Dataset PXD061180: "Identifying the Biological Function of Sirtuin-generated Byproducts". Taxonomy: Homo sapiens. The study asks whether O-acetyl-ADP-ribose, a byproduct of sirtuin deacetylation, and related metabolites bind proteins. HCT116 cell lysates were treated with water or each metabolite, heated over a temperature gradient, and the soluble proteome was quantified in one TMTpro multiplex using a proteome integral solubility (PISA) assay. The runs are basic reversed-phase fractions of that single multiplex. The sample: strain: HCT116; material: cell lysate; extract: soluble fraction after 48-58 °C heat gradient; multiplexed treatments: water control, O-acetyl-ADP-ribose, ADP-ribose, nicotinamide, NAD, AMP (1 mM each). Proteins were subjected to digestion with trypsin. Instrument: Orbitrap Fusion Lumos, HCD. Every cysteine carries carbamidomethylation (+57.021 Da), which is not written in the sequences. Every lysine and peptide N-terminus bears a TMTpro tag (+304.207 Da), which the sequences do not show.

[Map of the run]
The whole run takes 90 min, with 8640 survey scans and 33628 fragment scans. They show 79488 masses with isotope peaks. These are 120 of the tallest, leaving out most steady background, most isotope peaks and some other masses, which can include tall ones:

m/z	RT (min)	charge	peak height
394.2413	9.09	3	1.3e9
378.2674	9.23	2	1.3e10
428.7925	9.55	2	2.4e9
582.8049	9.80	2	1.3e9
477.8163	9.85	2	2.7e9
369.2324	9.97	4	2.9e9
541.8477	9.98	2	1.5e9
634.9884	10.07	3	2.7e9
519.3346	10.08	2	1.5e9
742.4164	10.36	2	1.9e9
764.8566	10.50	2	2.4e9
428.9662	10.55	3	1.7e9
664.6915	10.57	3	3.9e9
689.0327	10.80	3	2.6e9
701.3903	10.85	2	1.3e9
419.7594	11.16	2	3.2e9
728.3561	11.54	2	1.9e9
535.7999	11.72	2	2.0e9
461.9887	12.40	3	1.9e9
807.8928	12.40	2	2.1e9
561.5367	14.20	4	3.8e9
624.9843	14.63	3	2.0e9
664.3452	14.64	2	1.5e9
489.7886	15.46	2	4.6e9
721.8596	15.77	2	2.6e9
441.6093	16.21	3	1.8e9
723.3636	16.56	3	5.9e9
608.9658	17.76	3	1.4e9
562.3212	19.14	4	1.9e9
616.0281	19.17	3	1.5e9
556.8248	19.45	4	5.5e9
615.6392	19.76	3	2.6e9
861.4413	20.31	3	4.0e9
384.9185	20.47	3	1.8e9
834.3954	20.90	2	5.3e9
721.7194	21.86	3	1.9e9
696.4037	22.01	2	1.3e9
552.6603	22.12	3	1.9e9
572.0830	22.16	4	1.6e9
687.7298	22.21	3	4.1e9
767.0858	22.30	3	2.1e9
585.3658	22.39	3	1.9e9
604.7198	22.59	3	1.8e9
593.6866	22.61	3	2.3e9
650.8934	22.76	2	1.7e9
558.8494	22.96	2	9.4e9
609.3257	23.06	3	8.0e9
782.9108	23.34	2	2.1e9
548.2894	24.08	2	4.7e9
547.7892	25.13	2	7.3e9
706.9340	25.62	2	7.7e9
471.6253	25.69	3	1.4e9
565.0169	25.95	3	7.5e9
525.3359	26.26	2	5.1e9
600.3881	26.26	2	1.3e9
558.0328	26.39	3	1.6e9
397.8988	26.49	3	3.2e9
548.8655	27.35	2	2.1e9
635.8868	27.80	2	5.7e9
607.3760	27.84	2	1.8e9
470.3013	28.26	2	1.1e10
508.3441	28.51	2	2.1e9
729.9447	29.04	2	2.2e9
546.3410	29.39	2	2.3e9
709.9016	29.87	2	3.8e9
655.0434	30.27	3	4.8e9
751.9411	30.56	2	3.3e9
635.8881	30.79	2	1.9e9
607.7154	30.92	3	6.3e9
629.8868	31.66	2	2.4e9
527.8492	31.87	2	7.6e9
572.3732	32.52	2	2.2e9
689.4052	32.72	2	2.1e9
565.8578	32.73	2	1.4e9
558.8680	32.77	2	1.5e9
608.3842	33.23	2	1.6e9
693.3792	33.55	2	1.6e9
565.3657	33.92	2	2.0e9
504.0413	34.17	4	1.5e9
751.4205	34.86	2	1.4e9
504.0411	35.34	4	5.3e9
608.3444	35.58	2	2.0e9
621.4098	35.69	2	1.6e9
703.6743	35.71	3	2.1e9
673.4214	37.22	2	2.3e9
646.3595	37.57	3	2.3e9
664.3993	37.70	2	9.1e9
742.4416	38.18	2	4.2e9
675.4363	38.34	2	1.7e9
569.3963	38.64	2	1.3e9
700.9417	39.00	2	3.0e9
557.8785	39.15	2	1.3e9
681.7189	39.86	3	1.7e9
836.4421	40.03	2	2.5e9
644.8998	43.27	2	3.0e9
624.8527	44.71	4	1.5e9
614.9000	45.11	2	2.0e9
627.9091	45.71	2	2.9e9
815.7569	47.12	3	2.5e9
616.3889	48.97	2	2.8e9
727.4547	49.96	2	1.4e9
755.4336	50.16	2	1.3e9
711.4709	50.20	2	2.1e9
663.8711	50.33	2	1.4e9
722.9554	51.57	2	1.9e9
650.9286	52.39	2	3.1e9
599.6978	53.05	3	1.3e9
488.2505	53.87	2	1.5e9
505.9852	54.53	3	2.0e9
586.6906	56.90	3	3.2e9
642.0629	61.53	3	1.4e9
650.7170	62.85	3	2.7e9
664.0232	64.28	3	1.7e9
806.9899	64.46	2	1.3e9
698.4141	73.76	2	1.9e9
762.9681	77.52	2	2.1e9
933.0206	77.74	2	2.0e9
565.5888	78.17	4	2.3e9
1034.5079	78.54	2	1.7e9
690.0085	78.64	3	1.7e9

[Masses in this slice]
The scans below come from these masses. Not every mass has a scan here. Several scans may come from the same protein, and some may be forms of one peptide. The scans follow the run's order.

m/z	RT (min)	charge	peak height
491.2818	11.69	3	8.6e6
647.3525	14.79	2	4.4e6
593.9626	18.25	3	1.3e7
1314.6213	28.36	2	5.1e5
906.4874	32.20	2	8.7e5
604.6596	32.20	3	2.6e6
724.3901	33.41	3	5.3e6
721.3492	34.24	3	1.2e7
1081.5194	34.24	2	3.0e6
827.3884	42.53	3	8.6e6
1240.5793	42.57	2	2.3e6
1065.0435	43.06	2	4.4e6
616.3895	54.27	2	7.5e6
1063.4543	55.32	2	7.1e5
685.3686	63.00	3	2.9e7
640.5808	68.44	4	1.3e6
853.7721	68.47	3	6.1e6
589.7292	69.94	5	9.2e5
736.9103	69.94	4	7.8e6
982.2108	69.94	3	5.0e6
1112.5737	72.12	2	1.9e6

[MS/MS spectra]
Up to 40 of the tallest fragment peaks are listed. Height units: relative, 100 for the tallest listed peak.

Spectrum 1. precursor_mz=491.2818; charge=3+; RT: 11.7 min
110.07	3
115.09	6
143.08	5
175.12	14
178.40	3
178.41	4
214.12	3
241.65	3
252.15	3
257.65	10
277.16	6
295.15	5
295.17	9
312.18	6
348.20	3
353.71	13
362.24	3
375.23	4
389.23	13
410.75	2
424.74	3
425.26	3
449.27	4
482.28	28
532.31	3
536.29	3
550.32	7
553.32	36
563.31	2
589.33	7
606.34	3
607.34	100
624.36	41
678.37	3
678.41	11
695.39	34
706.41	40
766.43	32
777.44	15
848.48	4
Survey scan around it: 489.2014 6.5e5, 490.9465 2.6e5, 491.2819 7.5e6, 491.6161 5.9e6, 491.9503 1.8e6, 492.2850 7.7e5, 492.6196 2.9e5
First choice: GSTGVAAAAGLHR (confidence 0.99)
Source protein: Alpha-N-acetylglucosaminidase (NAGLU, P54802)
Interpreted peaks: Imm-H = 110.07 | internal AA-28 = 115.09 | internal AA = 143.08 | y1 = 175.12 | internal AAA = 214.12 | y4^2 = 241.65 | y5^2 = 277.16 | y2-17 = 295.15 | y2 = 312.18 | y7^2 = 348.20 | b1 = 362.24 | y9-17^2 = 424.74 | y3 = 425.26 | b2 = 449.27 | y4 = 482.28 | b3-18 = 532.31 | y5-17 = 536.29 | b3 = 550.32 | y5 = 553.32 | b4-18 = 589.33 | b4 = 607.34 | y6 = 624.36 | y7-17 = 678.37 | a5 = 678.41 | y7 = 695.39 | b5 = 706.41 | y8 = 766.43 | b6 = 777.44 | b7 = 848.48

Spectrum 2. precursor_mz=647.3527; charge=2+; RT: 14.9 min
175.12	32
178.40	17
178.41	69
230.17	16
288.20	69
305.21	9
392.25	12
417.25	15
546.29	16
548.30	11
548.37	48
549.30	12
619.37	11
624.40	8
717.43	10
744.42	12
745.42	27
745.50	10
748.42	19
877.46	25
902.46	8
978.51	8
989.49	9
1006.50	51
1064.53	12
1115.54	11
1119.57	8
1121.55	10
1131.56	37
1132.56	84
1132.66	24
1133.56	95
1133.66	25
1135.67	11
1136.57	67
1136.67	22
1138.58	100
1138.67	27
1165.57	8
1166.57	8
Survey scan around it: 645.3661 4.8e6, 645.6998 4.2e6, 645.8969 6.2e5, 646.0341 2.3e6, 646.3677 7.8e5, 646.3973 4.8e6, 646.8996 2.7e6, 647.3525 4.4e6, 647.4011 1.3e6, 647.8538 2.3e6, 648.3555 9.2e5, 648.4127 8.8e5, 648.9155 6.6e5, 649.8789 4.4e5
First choice: SLNEEEIR (confidence 0.99)
Source protein: Syntenin-1 (SDCBP, O00560)
Interpreted peaks: y1 = 175.12 | y2 = 288.20 | whole tag = 305.21 | b1 = 392.25 | y3 = 417.25 | y4 = 546.29 | b3 = 619.37 | b4 = 748.42 | b5 = 877.46 | y7 = 902.46 | a6 = 978.51 | b6 = 1006.50

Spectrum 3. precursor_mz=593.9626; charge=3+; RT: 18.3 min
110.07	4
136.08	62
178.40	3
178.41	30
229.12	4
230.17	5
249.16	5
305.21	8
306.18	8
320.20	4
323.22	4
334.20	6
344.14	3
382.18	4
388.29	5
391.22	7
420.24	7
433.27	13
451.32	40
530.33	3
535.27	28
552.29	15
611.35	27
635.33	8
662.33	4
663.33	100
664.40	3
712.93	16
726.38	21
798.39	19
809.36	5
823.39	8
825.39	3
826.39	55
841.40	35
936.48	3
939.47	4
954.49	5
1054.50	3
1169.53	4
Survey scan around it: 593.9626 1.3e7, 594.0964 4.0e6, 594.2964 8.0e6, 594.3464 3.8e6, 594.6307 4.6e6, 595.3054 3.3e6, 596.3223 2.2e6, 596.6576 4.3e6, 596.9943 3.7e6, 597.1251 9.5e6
First choice: DDQYLDDCK (confidence 0.99)
Source protein: Mediator of RNA polymerase II transcription subunit 12 (MED12, Q93074)
Interpreted peaks: Imm-Y = 136.08 | internal LD = 229.12 | whole tag = 305.21 | y2^2 = 306.18 | internal LDD = 344.14 | b1 = 420.24 | y1 = 451.32 | b2 = 535.27 | y2 = 611.35 | a3 = 635.33 | b3 = 663.33 | y3 = 726.38 | a4 = 798.39 | b4-17 = 809.36 | y4-18 = 823.39 | b4 = 826.39 | y4 = 841.40 | y5-18 = 936.48 | b5 = 939.47 | y5 = 954.49 | b6 = 1054.50 | b7 = 1169.53

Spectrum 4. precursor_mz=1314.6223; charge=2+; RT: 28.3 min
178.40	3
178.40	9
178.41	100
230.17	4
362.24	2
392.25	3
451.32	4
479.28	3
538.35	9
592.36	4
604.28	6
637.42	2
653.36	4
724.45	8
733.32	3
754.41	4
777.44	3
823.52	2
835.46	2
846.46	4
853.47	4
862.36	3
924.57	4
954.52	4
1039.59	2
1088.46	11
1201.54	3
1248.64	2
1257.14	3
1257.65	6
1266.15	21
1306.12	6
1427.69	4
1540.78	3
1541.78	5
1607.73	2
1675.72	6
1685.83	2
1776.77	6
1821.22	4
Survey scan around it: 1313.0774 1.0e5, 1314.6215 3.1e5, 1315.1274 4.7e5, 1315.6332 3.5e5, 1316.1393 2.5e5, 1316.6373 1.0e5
First choice: GSGFTVTGGTEELPEEEGGGGSGGR (confidence 0.90)
Source protein: Mediator of RNA polymerase II transcription subunit 12 (MED12, Q93074)
Interpreted peaks: b1 = 362.24 | y8 = 604.28 | b4 = 653.36 | y9 = 733.32 | b5 = 754.41 | b6-18 = 835.46 | b6 = 853.47 | y10 = 862.36 | b7 = 954.52 | y12 = 1088.46 | y13 = 1201.54 | b12 = 1427.69 | b13 = 1540.78 | b13+i = 1541.78

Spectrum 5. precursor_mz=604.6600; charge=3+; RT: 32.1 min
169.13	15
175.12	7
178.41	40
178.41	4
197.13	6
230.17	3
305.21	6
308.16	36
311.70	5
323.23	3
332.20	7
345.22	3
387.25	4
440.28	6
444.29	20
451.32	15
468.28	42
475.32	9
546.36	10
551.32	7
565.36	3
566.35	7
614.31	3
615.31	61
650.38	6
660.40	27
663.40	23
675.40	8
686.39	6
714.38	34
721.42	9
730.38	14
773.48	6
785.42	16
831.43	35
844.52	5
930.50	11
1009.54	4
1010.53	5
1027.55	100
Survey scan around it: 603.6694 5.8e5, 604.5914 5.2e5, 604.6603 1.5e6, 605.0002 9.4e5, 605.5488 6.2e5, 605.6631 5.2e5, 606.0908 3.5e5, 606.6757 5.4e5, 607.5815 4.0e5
First choice: YM(+15.99)VAPVTGNDVGIR (confidence 0.99)
Source protein: Syntenin-1 (SDCBP, O00560)
Interpreted peaks: internal PV-28 = 169.13 | y1 = 175.12 | internal PV = 197.13 | whole tag = 305.21 | y3 = 345.22 | a1 = 440.28 | y4 = 444.29 | b1 = 468.28 | b2-64 = 551.32 | b2 = 615.31 | b3-64 = 650.38 | a3 = 686.39 | b3 = 714.38 | b4-64 = 721.42 | y7 = 730.38 | b4 = 785.42 | y8 = 831.43 | y9 = 930.50 | y10-18 = 1009.54 | y10-17 = 1010.53 | y10 = 1027.55

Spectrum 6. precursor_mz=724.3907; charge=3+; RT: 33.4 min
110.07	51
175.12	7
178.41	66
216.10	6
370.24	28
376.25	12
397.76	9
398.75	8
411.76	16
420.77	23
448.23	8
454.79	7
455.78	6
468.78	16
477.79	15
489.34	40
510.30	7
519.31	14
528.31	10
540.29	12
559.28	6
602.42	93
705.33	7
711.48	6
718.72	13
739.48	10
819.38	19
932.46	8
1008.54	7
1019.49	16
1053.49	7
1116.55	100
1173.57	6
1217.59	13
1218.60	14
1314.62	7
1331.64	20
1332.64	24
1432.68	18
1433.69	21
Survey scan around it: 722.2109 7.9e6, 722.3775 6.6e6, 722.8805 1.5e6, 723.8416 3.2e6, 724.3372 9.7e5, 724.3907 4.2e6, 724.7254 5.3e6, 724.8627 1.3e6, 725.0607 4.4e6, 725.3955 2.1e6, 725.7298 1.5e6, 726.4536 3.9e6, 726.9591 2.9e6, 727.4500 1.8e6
First choice: ALLHTNTPSINQELCR (confidence 0.99)
Source protein: Serine/threonine-protein phosphatase 6 regulatory subunit 2 (PPP6R2, O75170)
Interpreted peaks: Imm-H = 110.07 | y1 = 175.12 | internal TN = 216.10 | b4^2 = 370.24 | b1 = 376.25 | b5-18^2 = 411.76 | b5^2 = 420.77 | y3 = 448.23 | b6-18^2 = 468.78 | b6^2 = 477.79 | b2 = 489.34 | b7-18^2 = 519.31 | b7^2 = 528.31 | b3 = 602.42 | y5 = 705.33 | a4 = 711.48 | parent-17^3 = 718.72 | b4 = 739.48 | y6 = 819.38 | y7 = 932.46 | y8 = 1019.49 | y9 = 1116.55 | y10 = 1217.59 | y10+i = 1218.60 | y11-17 = 1314.62 | y11 = 1331.64 | y11+i = 1332.64 | y12 = 1432.68 | y12+i = 1433.69

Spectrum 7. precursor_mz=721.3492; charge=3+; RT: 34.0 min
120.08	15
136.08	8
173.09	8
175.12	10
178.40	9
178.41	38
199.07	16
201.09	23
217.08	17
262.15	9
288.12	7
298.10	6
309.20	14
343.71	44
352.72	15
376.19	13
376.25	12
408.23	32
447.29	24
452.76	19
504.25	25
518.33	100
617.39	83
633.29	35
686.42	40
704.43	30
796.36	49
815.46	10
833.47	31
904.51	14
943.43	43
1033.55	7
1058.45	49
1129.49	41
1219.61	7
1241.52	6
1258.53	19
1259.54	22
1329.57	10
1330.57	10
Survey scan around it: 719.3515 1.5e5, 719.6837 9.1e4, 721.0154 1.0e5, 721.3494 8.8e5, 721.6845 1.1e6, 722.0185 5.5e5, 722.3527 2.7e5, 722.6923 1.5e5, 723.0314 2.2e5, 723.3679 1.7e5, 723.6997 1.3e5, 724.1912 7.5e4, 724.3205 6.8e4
First choice: AAAVSEAEADFYEQNSR (confidence 0.99)
Source protein: Alpha-N-acetylglucosaminidase (NAGLU, P54802)
Interpreted peaks: Imm-F = 120.08 | Imm-Y = 136.08 | internal EA-28 = 173.09 | y1 = 175.12 | internal SE-18 = 199.07 | internal EA = 201.09 | internal SE = 217.08 | y2 = 262.15 | internal SEA = 288.12 | y3 = 376.19 | b1 = 376.25 | b2 = 447.29 | y4 = 504.25 | b3 = 518.33 | b4 = 617.39 | y5 = 633.29 | b5-18 = 686.42 | b5 = 704.43 | y6 = 796.36 | b6-18 = 815.46 | b6 = 833.47 | b7 = 904.51 | y7 = 943.43 | b8 = 1033.55 | y8 = 1058.45 | y9 = 1129.49 | b10 = 1219.61 | y10 = 1258.53 | y10+i = 1259.54 | y11 = 1329.57 | y11+i = 1330.57

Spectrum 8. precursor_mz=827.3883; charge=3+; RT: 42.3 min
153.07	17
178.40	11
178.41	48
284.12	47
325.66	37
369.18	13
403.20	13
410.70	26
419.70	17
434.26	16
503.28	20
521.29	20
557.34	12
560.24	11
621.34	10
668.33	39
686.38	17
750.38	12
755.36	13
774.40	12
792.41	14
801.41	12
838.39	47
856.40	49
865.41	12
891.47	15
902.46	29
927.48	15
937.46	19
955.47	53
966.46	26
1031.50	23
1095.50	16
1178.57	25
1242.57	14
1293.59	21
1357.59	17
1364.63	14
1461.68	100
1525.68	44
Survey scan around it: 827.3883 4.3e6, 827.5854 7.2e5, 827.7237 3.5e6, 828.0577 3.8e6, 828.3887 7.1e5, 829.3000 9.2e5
First choice: ESM(+15.99)STVPADFETDESVLM(+15.99)R (confidence 0.99)
Source protein: Histone RNA hairpin-binding protein (SLBP, Q14493)
Interpreted peaks: y2-17^2 = 153.07 | internal PAD = 284.12 | b1 = 434.26 | b2-18 = 503.28 | b2 = 521.29 | y5-64 = 557.34 | internal PADFE = 560.24 | y5 = 621.34 | b3 = 668.33 | y6-64 = 686.38 | y6 = 750.38 | b4 = 755.36 | b5-64 = 792.41 | y7-64 = 801.41 | b5-18 = 838.39 | b5 = 856.40 | y7 = 865.41 | b6-64 = 891.47 | y8-64 = 902.46 | a6 = 927.48 | b6-18 = 937.46 | b6 = 955.47 | y8 = 966.46 | y9-64 = 1031.50 | y9 = 1095.50 | y10-64 = 1178.57 | y10 = 1242.57 | y11-64 = 1293.59 | y11 = 1357.59 | y12-64 = 1364.63 | y13-64 = 1461.68 | y13 = 1525.68

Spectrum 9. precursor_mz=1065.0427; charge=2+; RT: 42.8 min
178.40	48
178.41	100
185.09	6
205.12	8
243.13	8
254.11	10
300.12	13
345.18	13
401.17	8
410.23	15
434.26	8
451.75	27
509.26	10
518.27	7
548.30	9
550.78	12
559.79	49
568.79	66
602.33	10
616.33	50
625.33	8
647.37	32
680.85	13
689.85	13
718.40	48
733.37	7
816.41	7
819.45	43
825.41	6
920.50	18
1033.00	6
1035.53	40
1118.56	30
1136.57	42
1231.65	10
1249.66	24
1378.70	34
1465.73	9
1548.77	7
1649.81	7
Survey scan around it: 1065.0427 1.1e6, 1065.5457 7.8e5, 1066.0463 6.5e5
First choice: ENVATTDTLESTTVGTSV (confidence 0.99)
Source protein: Lysine--tRNA ligase (KARS1, Q15046)
Interpreted peaks: y2 = 205.12 | internal LE = 243.13 | y4-18 = 345.18 | b1 = 434.26 | b2 = 548.30 | b3 = 647.37 | b4 = 718.40 | y8-18 = 733.37 | b5 = 819.45 | b6 = 920.50 | b7 = 1035.53 | b8-18 = 1118.56 | b8 = 1136.57 | b9-18 = 1231.65 | b9 = 1249.66 | b10 = 1378.70 | b11 = 1465.73 | b12-18 = 1548.77 | b13-18 = 1649.81

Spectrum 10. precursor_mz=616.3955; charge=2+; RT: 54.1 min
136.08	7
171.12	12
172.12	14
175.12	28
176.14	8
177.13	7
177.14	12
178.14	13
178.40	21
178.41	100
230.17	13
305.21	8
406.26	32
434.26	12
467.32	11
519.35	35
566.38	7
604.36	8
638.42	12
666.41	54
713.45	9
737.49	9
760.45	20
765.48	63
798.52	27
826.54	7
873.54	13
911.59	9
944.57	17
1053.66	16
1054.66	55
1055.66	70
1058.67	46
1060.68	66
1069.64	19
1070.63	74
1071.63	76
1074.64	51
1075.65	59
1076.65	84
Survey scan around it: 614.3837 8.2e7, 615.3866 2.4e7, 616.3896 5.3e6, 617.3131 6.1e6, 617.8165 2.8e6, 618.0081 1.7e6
First choice: unassigned

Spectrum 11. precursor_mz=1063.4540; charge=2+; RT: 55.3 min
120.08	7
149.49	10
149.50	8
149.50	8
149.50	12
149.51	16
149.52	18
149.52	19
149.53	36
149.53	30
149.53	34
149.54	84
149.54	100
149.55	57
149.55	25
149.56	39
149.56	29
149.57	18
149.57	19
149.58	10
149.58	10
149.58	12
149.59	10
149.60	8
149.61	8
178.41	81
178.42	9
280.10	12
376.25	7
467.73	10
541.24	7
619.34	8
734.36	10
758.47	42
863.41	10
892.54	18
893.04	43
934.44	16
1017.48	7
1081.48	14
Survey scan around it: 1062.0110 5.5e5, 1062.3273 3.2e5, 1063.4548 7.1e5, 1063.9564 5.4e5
First choice: AAGDDEAM(+15.99)FIDENFCT (confidence 0.90)
Source protein: Lysine--tRNA ligase (KARS1, Q15046)
Interpreted peaks: Imm-F = 120.08 | y2 = 280.10 | b1 = 376.25 | b4 = 619.34 | b5 = 734.36 | b6 = 863.41 | b7 = 934.44 | b8-64 = 1017.48 | b8 = 1081.48

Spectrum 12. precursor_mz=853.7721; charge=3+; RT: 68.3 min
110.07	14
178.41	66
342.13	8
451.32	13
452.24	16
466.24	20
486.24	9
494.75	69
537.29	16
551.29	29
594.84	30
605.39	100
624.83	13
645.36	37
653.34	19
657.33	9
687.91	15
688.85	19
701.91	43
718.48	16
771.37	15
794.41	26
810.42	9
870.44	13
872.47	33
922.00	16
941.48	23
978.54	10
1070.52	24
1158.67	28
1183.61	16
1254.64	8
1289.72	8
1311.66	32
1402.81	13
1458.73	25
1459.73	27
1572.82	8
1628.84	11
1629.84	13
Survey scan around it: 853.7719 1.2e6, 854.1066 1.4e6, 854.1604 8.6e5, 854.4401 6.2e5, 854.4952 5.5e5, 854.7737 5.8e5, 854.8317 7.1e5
First choice: NFGGNHGLFGALEAVNGGPEAAR (confidence 0.99)
Source protein: Alpha-N-acetylglucosaminidase (NAGLU, P54802)
Interpreted peaks: Imm-H = 110.07 | b6^2 = 466.24 | b7-17^2 = 486.24 | b7^2 = 494.75 | b8^2 = 551.29 | b9^2 = 624.83 | b10^2 = 653.34 | y7 = 657.33 | b11^2 = 688.85 | y8 = 771.37 | b5 = 794.41 | y9 = 870.44 | y10 = 941.48 | y11 = 1070.52 | y12 = 1183.61 | y13 = 1254.64 | y14 = 1311.66 | y15 = 1458.73 | y15+i = 1459.73 | y17 = 1628.84 | y17+i = 1629.84

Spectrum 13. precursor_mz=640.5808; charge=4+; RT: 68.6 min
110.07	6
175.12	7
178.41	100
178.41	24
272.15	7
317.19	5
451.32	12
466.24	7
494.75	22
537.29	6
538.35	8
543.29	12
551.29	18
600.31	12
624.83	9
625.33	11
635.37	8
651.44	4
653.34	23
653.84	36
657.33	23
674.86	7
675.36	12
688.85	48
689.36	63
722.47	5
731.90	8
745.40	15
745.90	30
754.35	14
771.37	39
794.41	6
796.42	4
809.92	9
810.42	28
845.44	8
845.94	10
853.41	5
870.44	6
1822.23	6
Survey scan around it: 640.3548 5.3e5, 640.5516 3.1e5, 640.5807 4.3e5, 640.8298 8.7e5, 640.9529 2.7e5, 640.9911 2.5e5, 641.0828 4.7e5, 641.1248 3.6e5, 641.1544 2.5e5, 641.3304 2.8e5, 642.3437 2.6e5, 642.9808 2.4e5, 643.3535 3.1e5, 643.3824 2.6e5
The same neutral mass as scan 12, in a different charge state and at about the same time. The peaks in common include that scan's b7^2, b8^2, b9^2, b10^2, b11^2, y7, y8 and y9.
First choice: NFGGNHGLFGALEAVNGGPEAAR (confidence 0.99)
Source protein: Alpha-N-acetylglucosaminidase (NAGLU, P54802)
Interpreted peaks: Imm-H = 110.07 | y1 = 175.12 | y5^2 = 272.15 | y3 = 317.19 | b6^2 = 466.24 | b7^2 = 494.75 | y5 = 543.29 | b8^2 = 551.29 | y6 = 600.31 | b9^2 = 624.83 | b9^2+i = 625.33 | b10^2 = 653.34 | b10^2+i = 653.84 | y7 = 657.33 | b11^2 = 688.85 | b11^2+i = 689.36 | b12^2 = 745.40 | y8-17 = 754.35 | y8 = 771.37 | b5 = 794.41 | b13^2 = 809.92 | b14^2 = 845.44 | b14^2+i = 845.94 | y9-17 = 853.41 | y9 = 870.44

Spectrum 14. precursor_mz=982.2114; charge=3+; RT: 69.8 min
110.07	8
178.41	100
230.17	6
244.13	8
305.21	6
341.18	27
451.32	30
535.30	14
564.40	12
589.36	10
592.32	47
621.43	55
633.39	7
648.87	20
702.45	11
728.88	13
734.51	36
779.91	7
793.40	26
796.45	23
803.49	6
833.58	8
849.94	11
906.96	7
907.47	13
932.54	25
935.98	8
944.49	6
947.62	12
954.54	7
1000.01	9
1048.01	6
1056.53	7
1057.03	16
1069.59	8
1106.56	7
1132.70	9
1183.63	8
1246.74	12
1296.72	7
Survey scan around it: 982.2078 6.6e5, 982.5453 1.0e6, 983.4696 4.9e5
First choice: NGLLTEHNICEINGQNVIGLK (confidence 0.99)
Source protein: Syntenin-1 (SDCBP, O00560)
Interpreted peaks: Imm-H = 110.07 | whole tag = 305.21 | y1 = 451.32 | b7^2 = 535.30 | y2 = 564.40 | b3 = 589.36 | b8^2 = 592.32 | y3 = 621.43 | b9^2 = 648.87 | b4 = 702.45 | b10^2 = 728.88 | y4 = 734.51 | b11^2 = 793.40 | b5 = 803.49 | y5 = 833.58 | b12^2 = 849.94 | b13^2 = 906.96 | b13^2+i = 907.47 | b6 = 932.54 | y6 = 947.62 | b16-17^2 = 1048.01 | b16^2 = 1056.53 | b16^2+i = 1057.03 | b7 = 1069.59 | y8 = 1132.70 | b8 = 1183.63 | y9 = 1246.74 | b9 = 1296.72

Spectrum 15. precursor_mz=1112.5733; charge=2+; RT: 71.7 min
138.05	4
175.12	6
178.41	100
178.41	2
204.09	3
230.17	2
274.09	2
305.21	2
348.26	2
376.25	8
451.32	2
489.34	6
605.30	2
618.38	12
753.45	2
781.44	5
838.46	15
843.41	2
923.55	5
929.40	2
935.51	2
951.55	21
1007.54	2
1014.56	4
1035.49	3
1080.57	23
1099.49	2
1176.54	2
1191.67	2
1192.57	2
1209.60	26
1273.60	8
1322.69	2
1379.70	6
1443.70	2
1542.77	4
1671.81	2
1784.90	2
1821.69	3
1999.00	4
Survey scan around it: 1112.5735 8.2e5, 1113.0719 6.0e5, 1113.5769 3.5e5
First choice: ALEYGLPPTAGWGM(+15.99)GIDR (confidence 0.80); or ALEYGLPPTAGW(+15.99)GMGIDR (confidence 0.05)
Too few site-determining ions to place the modification firmly.
Source protein: Lysine--tRNA ligase (KARS1, Q15046)
Interpreted peaks (top candidate): y1 = 175.12 | whole tag = 305.21 | a1 = 348.26 | b1 = 376.25 | b2 = 489.34 | b3 = 618.38 | a4 = 753.45 | b4 = 781.44 | b5 = 838.46 | y8-64 = 843.41 | a6 = 923.55 | b6 = 951.55 | parent-64^2 = 1080.57 | y11 = 1176.54 | y12-64 = 1209.60 | y12 = 1273.60 | y13-64 = 1322.69 | y14-64 = 1379.70 | y14 = 1443.70 | y15-64 = 1542.77 | y16-64 = 1671.81 | y17-64 = 1784.90

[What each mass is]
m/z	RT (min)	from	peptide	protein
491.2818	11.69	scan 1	GSTGVAAAAGLHR	NAGLU
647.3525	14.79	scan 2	SLNEEEIR	SDCBP
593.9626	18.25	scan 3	DDQYLDDCK	MED12
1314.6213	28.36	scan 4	GSGFTVTGGTEELPEEEGGGGSGGR	MED12
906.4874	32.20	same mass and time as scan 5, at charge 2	YM(+15.99)VAPVTGNDVGIR	SDCBP
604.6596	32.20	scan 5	YM(+15.99)VAPVTGNDVGIR	SDCBP
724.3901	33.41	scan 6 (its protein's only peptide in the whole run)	ALLHTNTPSINQELCR	PPP6R2 (rests on one peptide)
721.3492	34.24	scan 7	AAAVSEAEADFYEQNSR	NAGLU
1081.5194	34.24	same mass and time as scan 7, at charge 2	AAAVSEAEADFYEQNSR	NAGLU
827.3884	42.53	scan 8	ESM(+15.99)STVPADFETDESVLM(+15.99)R	SLBP
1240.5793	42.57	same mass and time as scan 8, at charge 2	ESM(+15.99)STVPADFETDESVLM(+15.99)R	SLBP
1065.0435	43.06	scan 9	ENVATTDTLESTTVGTSV	KARS1
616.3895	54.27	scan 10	unknown	-
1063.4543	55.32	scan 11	AAGDDEAM(+15.99)FIDENFCT	KARS1
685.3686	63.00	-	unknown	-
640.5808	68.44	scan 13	NFGGNHGLFGALEAVNGGPEAAR	NAGLU
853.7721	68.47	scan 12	NFGGNHGLFGALEAVNGGPEAAR	NAGLU
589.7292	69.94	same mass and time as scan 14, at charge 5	NGLLTEHNICEINGQNVIGLK	SDCBP
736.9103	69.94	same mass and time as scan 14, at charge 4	NGLLTEHNICEINGQNVIGLK	SDCBP
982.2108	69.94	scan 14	NGLLTEHNICEINGQNVIGLK	SDCBP
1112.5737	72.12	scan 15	ALEYGLPPTAGWGM(+15.99)GIDR (site uncertain)	KARS1

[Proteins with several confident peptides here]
- Scans 1, 7, 12 and 13: 3 peptides of Alpha-N-acetylglucosaminidase (NAGLU, P54802). These scans cover residues 79-91, 409-431 and 627-643 of its 743 residues.
- Scans 2, 5 and 14: 3 peptides of Syntenin-1 (SDCBP, O00560). These scans cover residues 60-67, 91-104 and 230-250 of its 298 residues.
- Scans 3 and 4: 2 peptides of Mediator of RNA polymerase II transcription subunit 12 (MED12, Q93074). These scans cover residues 1237-1261 and 1516-1524 of its 2177 residues.
- Scans 9, 11 and 15: 3 peptides of Lysine--tRNA ligase (KARS1, Q15046). These scans cover residues 520-553 and 580-597 of its 597 residues.